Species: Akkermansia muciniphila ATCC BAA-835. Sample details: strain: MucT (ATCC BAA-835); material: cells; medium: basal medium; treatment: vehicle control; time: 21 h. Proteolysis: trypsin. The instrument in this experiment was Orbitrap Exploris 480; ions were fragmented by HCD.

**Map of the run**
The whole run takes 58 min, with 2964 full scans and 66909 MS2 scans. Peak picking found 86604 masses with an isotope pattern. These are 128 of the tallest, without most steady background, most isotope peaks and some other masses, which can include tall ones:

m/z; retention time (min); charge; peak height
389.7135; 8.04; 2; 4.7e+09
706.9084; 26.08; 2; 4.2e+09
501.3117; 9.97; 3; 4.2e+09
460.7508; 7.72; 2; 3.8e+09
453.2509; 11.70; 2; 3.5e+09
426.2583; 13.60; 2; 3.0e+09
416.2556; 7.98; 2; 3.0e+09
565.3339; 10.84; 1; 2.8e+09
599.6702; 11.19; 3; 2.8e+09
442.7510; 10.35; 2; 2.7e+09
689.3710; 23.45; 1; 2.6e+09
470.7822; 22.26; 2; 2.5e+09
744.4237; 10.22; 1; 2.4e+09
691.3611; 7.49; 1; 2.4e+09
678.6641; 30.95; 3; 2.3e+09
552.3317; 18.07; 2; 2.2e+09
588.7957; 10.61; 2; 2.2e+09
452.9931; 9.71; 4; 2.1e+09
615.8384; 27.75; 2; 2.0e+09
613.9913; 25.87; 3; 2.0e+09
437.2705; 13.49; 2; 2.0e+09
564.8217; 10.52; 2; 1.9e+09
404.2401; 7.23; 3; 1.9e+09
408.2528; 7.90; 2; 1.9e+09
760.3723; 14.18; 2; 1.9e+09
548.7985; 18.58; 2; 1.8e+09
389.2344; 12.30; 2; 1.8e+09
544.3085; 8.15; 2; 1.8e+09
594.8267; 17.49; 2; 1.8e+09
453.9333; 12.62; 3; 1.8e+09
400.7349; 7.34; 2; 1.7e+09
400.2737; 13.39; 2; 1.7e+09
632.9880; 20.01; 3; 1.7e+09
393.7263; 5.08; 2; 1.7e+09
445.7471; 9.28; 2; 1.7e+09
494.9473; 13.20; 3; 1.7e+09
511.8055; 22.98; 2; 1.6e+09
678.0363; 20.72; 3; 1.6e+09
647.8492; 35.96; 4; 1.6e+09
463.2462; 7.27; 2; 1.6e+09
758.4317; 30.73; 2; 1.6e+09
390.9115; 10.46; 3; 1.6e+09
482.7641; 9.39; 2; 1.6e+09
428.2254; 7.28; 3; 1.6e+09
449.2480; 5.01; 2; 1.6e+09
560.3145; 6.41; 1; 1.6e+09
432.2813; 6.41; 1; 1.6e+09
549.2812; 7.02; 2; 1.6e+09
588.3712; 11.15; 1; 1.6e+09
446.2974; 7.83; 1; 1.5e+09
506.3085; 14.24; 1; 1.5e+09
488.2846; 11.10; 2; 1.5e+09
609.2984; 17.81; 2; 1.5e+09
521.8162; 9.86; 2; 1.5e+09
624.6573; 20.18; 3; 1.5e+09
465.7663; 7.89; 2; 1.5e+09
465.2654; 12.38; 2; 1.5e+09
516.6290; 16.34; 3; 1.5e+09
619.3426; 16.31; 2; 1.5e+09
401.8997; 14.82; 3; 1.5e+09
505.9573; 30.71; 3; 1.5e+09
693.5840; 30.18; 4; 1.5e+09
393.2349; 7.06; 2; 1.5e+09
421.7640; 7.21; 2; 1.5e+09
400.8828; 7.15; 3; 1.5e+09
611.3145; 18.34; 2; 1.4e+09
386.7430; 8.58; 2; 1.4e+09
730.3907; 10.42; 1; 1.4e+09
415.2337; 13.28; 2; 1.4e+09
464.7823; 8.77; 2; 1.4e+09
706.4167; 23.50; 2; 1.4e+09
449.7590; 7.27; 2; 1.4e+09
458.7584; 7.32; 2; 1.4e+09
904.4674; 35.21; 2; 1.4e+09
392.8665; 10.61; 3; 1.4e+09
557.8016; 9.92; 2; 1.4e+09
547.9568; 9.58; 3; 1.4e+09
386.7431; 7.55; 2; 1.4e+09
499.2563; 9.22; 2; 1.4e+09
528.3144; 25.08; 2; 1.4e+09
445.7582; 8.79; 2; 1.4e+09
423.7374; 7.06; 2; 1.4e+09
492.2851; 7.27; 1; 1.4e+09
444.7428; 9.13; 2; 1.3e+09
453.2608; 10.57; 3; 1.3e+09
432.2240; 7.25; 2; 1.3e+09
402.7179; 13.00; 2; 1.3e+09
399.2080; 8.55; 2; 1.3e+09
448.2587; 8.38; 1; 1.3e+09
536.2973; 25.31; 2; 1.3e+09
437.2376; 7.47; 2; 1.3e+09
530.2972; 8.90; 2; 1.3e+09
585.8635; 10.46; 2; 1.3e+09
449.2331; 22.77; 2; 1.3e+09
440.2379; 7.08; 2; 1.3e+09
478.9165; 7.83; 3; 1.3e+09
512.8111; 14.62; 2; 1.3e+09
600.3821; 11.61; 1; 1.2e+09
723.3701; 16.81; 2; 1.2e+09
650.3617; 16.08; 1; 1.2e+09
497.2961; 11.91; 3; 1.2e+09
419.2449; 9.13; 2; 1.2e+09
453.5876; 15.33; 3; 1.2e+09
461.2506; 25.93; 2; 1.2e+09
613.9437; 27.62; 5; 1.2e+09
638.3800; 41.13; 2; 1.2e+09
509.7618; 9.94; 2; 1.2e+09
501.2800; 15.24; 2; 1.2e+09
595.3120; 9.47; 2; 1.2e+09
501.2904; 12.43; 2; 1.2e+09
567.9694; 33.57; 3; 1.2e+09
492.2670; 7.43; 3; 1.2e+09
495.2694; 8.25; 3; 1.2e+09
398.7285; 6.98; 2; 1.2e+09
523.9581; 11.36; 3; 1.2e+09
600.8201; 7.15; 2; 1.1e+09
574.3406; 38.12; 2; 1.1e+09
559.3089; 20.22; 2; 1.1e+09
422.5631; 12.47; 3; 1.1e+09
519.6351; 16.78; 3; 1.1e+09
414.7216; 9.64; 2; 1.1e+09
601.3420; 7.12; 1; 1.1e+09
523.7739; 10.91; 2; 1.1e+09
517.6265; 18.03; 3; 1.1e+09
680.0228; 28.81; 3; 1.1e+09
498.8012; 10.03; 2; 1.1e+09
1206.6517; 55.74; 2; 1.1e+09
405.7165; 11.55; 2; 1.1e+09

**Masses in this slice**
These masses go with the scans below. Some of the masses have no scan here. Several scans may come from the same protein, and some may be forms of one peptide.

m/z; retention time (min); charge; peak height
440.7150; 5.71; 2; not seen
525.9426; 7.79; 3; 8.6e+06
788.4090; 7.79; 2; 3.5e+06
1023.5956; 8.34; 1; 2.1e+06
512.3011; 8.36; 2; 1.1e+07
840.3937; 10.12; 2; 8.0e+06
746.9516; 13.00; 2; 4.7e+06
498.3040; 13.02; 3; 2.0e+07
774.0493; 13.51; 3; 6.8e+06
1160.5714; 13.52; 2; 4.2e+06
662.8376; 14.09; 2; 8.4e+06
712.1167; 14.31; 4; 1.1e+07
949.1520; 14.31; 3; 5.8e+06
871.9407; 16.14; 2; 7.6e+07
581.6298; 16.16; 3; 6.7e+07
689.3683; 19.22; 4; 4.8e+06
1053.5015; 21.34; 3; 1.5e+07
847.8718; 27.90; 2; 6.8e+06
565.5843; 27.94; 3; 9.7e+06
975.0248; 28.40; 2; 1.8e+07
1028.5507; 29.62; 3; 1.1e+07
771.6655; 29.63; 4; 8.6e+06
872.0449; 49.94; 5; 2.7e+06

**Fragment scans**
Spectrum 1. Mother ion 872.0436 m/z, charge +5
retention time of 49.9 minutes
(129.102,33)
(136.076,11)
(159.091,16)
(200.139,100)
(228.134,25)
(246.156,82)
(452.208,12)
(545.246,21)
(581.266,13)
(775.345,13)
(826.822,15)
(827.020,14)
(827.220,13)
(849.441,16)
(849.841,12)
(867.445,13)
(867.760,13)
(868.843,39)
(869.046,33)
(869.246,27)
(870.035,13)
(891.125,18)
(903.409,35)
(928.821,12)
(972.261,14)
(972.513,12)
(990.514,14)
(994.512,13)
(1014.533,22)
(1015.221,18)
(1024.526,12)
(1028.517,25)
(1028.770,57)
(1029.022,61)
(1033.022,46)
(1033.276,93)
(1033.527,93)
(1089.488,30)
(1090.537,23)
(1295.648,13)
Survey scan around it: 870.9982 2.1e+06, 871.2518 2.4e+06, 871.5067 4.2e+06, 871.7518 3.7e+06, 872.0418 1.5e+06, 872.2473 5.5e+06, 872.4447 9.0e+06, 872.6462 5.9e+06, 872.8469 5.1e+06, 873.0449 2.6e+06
Marked peaks: none made
Best hit: not identified

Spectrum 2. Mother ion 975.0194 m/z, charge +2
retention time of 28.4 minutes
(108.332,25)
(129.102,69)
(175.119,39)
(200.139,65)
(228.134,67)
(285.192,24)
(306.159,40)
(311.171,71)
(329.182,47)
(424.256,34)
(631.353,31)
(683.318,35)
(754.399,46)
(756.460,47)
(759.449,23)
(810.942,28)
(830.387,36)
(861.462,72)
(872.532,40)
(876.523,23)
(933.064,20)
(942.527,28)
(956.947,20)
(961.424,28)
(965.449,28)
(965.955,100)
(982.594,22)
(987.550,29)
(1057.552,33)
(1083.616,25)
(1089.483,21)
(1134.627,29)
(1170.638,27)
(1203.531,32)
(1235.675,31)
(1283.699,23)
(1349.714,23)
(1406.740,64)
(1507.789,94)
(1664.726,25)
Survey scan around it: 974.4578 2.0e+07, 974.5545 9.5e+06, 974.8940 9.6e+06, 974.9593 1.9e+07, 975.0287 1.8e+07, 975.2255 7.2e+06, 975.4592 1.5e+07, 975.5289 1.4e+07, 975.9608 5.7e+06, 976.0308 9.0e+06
Marked peaks: 175.119 y_1; 200.139 a_2; 228.134 b_2; 311.171 b_3-H2O; 329.182 b_3; 424.256 b_4-H2O; 631.353 y_6; 754.399 y_14++; 759.449 y_7; 810.942 y_15++; 861.462 y_16++; 872.532 y_8; 987.550 y_9; 1134.627 y_10; 1235.675 y_11; 1349.714 y_12; 1406.740 y_13; 1507.789 y_14
Best hit: NITITGNTFDLKNGTAIR
Match confidence: 90%
Likely co-fragmented peptide: KGVSGSTQNQMFTFEMR (2+, m/z 974.45): 285.192 b_3; 306.159 y_2; 683.318 y_5; 830.387 y_6; 961.424 y_7; 1089.483 y_8; 1203.531 y_9

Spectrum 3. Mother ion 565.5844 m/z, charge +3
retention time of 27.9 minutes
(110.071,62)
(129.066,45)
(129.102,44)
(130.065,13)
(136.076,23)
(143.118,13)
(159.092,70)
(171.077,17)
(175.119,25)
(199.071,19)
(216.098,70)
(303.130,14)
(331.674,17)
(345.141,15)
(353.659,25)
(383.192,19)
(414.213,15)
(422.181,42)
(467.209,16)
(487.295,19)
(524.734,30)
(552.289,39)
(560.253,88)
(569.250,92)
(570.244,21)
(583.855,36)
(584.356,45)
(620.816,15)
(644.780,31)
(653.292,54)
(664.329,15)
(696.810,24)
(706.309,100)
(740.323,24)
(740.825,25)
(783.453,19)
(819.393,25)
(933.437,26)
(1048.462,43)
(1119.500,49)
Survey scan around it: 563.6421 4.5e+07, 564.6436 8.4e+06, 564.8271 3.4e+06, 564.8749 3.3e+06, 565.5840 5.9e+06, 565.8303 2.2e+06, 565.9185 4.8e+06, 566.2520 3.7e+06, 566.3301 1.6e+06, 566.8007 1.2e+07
Marked peaks: 110.071 imm. H; 159.092 imm. W; 175.119 y_1; 199.071 b_2-NH3; 216.098 b_2; 303.130 b_3; 345.141 y_6-NH3++; 353.659 y_6++; 422.181 y_4; 524.734 y_9++; 560.253 y_10++; 569.250 y_5; 644.780 y_11-NH3++; 653.292 y_11++; 696.810 y_12++; 706.309 y_6; 740.323 y_13++; 740.825 y_13++ isotope; 819.393 y_7; 933.437 y_8; 1048.462 y_9; 1119.500 y_10
Best hit: TNSSWADNLHFSGCR
Match confidence: 99%

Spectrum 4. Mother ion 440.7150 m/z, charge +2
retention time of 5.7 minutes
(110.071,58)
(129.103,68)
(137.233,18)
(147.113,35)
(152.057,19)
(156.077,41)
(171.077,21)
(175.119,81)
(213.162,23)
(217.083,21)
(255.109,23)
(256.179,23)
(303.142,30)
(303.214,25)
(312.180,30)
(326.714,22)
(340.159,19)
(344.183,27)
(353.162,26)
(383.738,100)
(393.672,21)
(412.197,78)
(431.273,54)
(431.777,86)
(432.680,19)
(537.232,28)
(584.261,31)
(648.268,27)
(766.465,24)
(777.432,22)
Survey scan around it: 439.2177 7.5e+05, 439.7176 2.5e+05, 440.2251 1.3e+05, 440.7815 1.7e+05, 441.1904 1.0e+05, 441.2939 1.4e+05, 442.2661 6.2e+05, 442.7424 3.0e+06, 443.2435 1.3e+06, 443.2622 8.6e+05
Marked peaks: none made
Best hit: no peptide assigned

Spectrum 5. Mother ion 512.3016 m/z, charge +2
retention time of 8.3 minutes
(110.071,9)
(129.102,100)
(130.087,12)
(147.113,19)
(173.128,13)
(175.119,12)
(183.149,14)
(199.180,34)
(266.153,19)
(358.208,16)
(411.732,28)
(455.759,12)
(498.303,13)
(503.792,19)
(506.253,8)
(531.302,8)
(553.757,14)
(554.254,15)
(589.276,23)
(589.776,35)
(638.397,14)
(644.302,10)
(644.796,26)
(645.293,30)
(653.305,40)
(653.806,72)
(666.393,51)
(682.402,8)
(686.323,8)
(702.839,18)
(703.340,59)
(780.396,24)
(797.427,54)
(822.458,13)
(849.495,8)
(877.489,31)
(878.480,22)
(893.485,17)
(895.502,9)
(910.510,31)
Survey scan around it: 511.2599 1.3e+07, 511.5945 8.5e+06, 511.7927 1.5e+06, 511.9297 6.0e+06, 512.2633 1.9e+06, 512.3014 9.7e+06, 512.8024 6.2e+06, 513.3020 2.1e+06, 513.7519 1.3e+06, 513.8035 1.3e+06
Marked peaks: 129.102 y_1-H2O; 130.087 y_1-NH3; 147.113 y_1; 199.180 a_2; 358.208 y_3; 455.759 y_8++; 498.303 b_4; 503.792 precursor-NH3++; 638.397 a_6; 666.393 b_6; 682.402 y_6; 780.396 y_7-NH3; 797.427 y_7; 849.495 a_8; 877.489 b_8; 893.485 y_8-NH3; 910.510 y_8
Best hit: IIDRPAPNK
Match confidence: 99%

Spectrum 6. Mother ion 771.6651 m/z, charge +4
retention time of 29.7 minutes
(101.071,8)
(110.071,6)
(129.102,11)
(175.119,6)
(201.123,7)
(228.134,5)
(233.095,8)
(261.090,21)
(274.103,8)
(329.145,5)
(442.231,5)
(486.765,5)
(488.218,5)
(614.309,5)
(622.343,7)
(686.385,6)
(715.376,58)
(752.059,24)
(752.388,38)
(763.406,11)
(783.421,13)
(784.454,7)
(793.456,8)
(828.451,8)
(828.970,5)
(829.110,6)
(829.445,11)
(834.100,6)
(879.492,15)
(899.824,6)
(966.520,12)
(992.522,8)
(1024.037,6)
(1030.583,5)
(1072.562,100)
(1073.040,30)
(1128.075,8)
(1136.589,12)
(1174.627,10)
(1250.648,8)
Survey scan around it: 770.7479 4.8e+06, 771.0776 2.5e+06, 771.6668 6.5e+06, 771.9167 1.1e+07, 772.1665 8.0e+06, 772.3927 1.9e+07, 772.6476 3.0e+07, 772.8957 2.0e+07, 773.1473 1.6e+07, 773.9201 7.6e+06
Marked peaks: 101.071 imm. Q; 110.071 imm. H; 175.119 y_1; 274.103 b_3; 614.309 b_12++; 783.421 y_23+++; 784.454 y_7; 829.110 y_24+++; 829.445 y_24+++ isotope; 879.492 y_17++; 899.824 y_26+++; 1174.627 y_23++
Best hit: GDTLVIHPGEHAVSLALMGEGSKQAPVTIR
Match confidence: 90%

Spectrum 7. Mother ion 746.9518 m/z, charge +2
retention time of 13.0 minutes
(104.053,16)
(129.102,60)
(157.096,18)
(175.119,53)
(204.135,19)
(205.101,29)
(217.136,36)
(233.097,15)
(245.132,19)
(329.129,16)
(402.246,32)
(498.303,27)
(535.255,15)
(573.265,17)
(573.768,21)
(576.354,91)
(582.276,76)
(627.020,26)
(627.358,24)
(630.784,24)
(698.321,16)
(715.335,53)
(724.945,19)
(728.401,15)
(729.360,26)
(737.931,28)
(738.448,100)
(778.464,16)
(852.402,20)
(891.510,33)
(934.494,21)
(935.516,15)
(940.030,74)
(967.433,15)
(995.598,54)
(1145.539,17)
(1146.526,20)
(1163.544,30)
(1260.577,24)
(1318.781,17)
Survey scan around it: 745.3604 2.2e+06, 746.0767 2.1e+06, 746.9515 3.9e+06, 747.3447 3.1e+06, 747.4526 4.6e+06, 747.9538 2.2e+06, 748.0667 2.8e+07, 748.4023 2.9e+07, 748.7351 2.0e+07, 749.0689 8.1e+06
Marked peaks: 175.119 y_1; 498.303 b_4; 576.354 y_10++; 995.598 y_9; 1318.781 b_12
Best hit: IIDRPAPNKITVR
Match confidence: 90%

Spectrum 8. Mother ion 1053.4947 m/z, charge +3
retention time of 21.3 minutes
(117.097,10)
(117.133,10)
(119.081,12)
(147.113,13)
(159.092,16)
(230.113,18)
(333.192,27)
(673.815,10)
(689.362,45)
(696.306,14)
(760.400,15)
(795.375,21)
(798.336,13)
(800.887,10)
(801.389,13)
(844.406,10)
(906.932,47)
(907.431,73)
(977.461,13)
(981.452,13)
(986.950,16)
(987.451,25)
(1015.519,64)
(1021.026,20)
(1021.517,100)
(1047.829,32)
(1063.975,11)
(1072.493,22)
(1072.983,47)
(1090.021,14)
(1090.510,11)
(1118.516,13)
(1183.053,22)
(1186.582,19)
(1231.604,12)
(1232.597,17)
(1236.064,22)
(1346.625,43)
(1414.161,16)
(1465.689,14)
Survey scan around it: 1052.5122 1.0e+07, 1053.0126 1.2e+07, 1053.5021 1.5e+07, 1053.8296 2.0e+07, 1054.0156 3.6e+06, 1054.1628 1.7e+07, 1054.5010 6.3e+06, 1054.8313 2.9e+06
Marked peaks: 147.113 y_1; 159.092 imm. W; 230.113 b_2; 333.192 y_2; 673.815 b_12++; 689.362 y_6; 696.306 b_7; 760.400 y_7; 795.375 b_8; 800.887 y_16++; 801.389 y_16++ isotope; 906.932 y_18++; 907.431 y_18++ isotope; 981.452 b_9; 986.950 b_18++; 987.451 b_18++ isotope; 1015.519 y_10; 1063.975 b_20-NH3++; 1118.516 b_10; 1186.582 y_12; 1231.604 b_11; 1346.625 b_12
Best hit: TQSAGNHVWHIDPDKGNDGNPGTAPSTAWK
Match confidence: 90%

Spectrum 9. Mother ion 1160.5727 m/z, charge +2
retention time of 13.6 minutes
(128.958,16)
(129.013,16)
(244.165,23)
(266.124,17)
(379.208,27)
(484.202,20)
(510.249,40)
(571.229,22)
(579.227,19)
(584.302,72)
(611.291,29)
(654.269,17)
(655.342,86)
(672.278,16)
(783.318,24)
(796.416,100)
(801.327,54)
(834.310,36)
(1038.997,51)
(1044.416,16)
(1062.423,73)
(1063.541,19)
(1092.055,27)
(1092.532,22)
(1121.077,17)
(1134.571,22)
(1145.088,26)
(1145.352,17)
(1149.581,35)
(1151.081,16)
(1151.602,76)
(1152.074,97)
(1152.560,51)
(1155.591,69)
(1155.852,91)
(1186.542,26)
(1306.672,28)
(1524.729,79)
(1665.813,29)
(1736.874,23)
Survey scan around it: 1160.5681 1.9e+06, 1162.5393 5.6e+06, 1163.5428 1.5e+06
Marked peaks: 244.165 y_2; 266.124 b_3; 379.208 b_4; 510.249 b_5; 584.302 y_5; 611.291 b_6; 655.342 y_6; 796.416 b_8; 1038.997 b_20++; 1063.541 y_20++; 1092.055 y_21++; 1152.074 precursor-NH3++; 1186.542 y_11; 1524.729 y_14; 1665.813 b_16
Best hit: HGALMTGKPQISNTNDAPNEPK
Match confidence: 99%

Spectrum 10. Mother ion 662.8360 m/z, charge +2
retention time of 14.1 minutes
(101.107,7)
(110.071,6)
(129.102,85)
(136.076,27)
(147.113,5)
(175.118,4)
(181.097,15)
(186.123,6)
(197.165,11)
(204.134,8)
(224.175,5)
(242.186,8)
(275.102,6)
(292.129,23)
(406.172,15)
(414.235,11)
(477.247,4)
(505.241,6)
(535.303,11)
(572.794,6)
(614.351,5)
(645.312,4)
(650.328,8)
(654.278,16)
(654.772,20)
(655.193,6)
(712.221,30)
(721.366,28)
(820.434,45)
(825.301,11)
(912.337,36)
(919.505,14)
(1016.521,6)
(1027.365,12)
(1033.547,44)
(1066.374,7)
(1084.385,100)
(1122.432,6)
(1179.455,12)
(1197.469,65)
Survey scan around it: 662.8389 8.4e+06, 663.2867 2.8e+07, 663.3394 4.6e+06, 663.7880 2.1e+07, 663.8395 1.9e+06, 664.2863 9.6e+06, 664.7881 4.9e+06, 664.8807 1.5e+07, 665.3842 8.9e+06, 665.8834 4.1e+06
Marked peaks: 101.107 imm. K; 136.076 imm. Y; 175.118 y_1; 275.102 b_2-NH3; 292.129 b_2; 406.172 b_3; 477.247 a_4; 505.241 b_4; 535.303 y_4; 572.794 y_10-NH3++; 650.328 y_5; 721.366 y_6; 820.434 y_7; 919.505 y_8; 1016.521 y_9-NH3; 1033.547 y_9
Best hit: YQNVVADTKMR
Match confidence: 99%

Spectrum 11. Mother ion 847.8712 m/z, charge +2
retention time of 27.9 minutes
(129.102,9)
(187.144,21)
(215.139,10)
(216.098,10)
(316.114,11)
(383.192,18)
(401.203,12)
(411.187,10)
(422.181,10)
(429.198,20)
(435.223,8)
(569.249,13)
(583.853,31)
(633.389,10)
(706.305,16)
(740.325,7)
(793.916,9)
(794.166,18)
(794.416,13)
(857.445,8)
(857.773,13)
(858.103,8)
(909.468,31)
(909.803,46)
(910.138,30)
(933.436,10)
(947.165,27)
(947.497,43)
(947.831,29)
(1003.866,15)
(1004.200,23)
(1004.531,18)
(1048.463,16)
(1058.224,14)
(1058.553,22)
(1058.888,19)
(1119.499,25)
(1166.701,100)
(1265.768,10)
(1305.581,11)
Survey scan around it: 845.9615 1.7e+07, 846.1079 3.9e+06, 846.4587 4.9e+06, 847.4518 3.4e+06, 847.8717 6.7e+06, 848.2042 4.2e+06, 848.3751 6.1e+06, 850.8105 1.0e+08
Same neutral mass as scan 3, in a different charge state and at about the same time. Recurring here: that scan's b_2, y_4, y_5, y_6, y_8, y_9, y_10 and y_13++.
Marked peaks: 216.098 b_2; 422.181 y_4; 569.249 y_5; 706.305 y_6; 740.325 y_13++; 933.436 y_8; 1048.463 y_9; 1119.499 y_10; 1305.581 y_11
Best hit: TNSSWADNLHFSGCR
Match confidence: 99%

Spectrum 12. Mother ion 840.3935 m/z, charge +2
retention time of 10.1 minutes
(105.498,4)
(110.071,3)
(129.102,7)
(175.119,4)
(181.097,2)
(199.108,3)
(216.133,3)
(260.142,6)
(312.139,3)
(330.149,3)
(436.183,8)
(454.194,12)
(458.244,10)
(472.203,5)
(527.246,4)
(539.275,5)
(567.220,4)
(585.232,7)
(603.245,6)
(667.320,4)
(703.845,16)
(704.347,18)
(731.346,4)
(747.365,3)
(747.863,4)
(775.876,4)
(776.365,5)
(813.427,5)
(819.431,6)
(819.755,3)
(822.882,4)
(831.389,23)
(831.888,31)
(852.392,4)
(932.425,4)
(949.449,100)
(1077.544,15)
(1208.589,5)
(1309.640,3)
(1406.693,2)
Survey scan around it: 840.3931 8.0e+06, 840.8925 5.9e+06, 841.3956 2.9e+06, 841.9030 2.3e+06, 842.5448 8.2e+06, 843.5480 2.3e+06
Marked peaks: 175.119 y_1; 181.097 int. PT-H2O; 199.108 int. PT; 260.142 int. MK; 312.139 int. PTM-H2O; 330.149 int. PTM; 436.183 int. GQSY; 454.194 b_5-H2O; 458.244 int. PTMK; 472.203 b_5; 539.275 y_9++; 585.232 b_6-H2O; 603.245 b_6; 667.320 y_5; 703.845 y_12++; 704.347 y_12++ isotope; 731.346 b_7; 747.365 y_13++; 747.863 y_13++ isotope; 775.876 y_14++; 831.389 precursor-H2O++; 831.888 precursor-NH3++; 852.392 y_7; 932.425 y_8-NH3; 949.449 y_8; 1077.544 y_9; 1208.589 y_10; 1309.640 y_11; 1406.693 y_12
Best hit: EGSPTMKPGQSYQNR
Match confidence: 99%

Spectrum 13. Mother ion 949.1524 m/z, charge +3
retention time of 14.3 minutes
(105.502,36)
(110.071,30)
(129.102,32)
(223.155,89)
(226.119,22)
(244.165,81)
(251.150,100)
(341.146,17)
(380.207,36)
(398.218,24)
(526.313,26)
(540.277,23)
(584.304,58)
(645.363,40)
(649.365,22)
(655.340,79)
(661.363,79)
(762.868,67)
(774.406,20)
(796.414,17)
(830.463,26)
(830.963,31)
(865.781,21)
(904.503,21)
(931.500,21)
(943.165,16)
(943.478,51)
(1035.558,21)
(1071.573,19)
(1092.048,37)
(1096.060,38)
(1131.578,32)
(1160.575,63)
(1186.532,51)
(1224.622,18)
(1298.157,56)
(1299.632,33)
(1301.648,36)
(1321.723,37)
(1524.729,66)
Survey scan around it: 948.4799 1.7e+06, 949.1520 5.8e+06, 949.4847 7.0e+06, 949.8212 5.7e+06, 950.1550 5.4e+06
Relative to scan 9, this peptide measures about 525.30 Da heavier. The peaks in common include that scan's y_2, y_5, y_6, y_11, y_14 and y_21++. Shifted by that mass, divided by the ion's charge: that scan's b_5 to 1035.558 (b_9 here), b_8 to 1321.723 (b_12 here), b_20++ to 1301.648 (b_24++ here).
Marked peaks: 110.071 imm. H; 129.102 y_1-H2O; 223.155 a_2; 226.119 int. PQ; 244.165 y_2; 251.150 b_2; 341.146 int. PNE; 380.207 b_3-H2O; 398.218 b_3; 526.313 b_4; 540.277 int. PQISN; 584.304 y_5; 645.363 b_5-H2O; 655.340 y_6; 661.363 b_12++; 762.868 y_14++; 774.406 b_7-NH3; 830.463 b_15++; 830.963 b_15++ isotope; 943.478 precursor-NH3+++; 1035.558 b_9; 1092.048 y_21++; 1096.060 b_20++; 1131.578 b_21++; 1160.575 y_22++; 1186.532 y_11; 1224.622 y_23++; 1298.157 y_24++; 1299.632 y_12; 1301.648 b_24++; 1321.723 b_12; 1524.729 y_14
Best hit: HIFKHGALMTGKPQISNTNDAPNEPK
Match confidence: 90%

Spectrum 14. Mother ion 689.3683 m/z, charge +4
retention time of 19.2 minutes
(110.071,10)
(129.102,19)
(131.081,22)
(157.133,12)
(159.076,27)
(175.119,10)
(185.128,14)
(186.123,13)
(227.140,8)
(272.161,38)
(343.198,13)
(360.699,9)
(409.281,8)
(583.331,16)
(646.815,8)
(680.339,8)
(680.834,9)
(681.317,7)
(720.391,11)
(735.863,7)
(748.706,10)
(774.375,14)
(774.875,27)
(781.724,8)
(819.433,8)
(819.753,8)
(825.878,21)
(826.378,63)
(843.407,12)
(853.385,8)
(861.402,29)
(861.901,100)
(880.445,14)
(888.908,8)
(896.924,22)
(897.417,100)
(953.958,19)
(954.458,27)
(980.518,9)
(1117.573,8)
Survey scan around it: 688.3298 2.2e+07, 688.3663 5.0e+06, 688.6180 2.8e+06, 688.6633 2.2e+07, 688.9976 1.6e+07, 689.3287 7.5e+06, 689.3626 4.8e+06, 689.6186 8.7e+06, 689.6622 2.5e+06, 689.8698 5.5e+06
Marked peaks: 110.071 imm. H; 175.119 y_1; 186.123 b_2; 360.699 y_6++; 583.331 y_5; 720.391 y_6; 735.863 y_13++; 748.706 y_21+++; 781.724 y_22+++; 843.407 y_16++
Best hit: GKIIVKDCVLGASHDDAVNVHGTHLR
Match confidence: 90%

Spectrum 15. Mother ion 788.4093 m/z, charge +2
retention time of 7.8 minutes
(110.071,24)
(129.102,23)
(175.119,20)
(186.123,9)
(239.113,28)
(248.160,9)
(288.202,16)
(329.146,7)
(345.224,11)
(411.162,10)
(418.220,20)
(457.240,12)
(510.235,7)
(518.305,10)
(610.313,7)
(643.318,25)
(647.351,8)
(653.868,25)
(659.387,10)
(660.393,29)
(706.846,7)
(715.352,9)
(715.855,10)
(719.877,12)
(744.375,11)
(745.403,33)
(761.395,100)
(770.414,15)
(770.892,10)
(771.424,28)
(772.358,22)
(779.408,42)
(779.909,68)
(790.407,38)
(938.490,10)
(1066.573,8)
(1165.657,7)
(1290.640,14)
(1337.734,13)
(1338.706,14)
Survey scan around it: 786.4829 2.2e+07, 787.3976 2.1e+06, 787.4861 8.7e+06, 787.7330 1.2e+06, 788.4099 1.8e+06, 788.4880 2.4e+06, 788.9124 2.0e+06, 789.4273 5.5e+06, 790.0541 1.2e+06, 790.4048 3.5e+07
Marked peaks: 110.071 imm. H; 129.102 y_1-H2O; 239.113 b_2; 248.160 y_2; 411.162 b_4; 510.235 b_5; 610.313 y_5; 706.846 b_13-NH3++; 715.352 b_13++; 715.855 b_13++ isotope; 719.877 y_13++; 779.408 precursor-H2O++; 779.909 precursor-H2O++ isotope; 938.490 y_8; 1066.573 y_9; 1165.657 y_10
Best hit: HTGDVKAEKNTFTK
Match confidence: 99%

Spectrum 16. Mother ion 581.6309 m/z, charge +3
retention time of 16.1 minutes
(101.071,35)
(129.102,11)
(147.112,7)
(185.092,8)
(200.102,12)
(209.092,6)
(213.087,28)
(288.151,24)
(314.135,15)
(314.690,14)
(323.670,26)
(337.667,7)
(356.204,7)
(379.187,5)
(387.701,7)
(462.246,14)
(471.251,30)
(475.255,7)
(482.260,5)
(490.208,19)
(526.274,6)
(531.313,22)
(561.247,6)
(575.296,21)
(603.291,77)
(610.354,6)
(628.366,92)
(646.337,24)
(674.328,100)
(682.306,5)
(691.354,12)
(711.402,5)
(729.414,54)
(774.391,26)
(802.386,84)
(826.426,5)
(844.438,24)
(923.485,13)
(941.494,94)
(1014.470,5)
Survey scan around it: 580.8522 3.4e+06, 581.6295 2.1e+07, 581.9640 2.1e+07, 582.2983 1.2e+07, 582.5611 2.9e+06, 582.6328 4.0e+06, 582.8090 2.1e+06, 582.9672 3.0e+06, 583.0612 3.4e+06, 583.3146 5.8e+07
Marked peaks: 101.071 imm. Q; 129.102 y_1-H2O; 147.112 y_1; 185.092 int. PS; 200.102 int. AQ; 213.087 int. PD; 288.151 b_2; 314.135 int. PDT; 314.690 y_6++; 337.667 b_6++; 356.204 y_7-H2O++; 462.246 y_9-H2O++; 471.251 y_9++; 482.260 int. PPSSI; 490.208 b_4; 526.274 y_10-H2O++; 531.313 y_5; 575.296 a_5; 603.291 b_5; 610.354 y_6-H2O; 628.366 y_6; 646.337 a_6; 674.328 b_6; 711.402 y_7-H2O; 729.414 y_7; 774.391 a_7; 802.386 b_7; 826.426 y_8-H2O; 844.438 y_8; 923.485 y_9-H2O; 941.494 y_9; 1014.470 b_9
Best hit: MRDSIAQPDTPPSSIK
Match confidence: 99%

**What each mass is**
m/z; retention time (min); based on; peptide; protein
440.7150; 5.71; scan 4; not assigned; -
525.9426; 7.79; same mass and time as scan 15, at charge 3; HTGDVKAEKNTFTK; glaA
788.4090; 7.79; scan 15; HTGDVKAEKNTFTK; glaA
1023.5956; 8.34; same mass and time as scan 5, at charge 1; IIDRPAPNK; glaA
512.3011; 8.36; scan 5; IIDRPAPNK; glaA
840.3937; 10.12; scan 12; EGSPTMKPGQSYQNR; glaA
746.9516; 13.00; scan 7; IIDRPAPNKITVR; glaA
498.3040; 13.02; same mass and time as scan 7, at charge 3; IIDRPAPNKITVR; glaA
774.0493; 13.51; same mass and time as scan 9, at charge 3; HGALMTGKPQISNTNDAPNEPK; glaA
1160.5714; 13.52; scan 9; HGALMTGKPQISNTNDAPNEPK; glaA
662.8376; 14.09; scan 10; YQNVVADTKMR; floA
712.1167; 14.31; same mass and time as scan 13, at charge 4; HIFKHGALMTGKPQISNTNDAPNEPK; glaA
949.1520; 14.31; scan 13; HIFKHGALMTGKPQISNTNDAPNEPK; glaA
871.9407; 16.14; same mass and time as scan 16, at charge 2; MRDSIAQPDTPPSSIK; floA
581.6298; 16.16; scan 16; MRDSIAQPDTPPSSIK; floA
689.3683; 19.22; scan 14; GKIIVKDCVLGASHDDAVNVHGTHLR; glaA
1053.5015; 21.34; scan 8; TQSAGNHVWHIDPDKGNDGNPGTAPSTAWK; glaA
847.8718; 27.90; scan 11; TNSSWADNLHFSGCR; glaA
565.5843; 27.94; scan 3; TNSSWADNLHFSGCR; glaA
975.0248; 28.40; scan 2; NITITGNTFDLKNGTAIR; glaA
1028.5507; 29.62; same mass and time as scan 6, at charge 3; GDTLVIHPGEHAVSLALMGEGSKQAPVTIR; glaA
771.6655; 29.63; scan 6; GDTLVIHPGEHAVSLALMGEGSKQAPVTIR; glaA
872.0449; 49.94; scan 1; not assigned; -

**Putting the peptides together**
- Scans 2, 3, 5, 6, 7, 8, 9, 11, 12, 13, 14 and 15: 11 peptides of Alpha-1,3-galactosidase A (glaA, B2UL12). These scans cover residues 31-60, 73-102, 108-133, 267-281, 337-390, 549-566 and 569-582 of its 596 residues.
- Scans 10 and 16: 2 peptides of Flotillin-like protein FloA (floA, B2UQ16). These scans cover residues 325-349 of its 349 residues.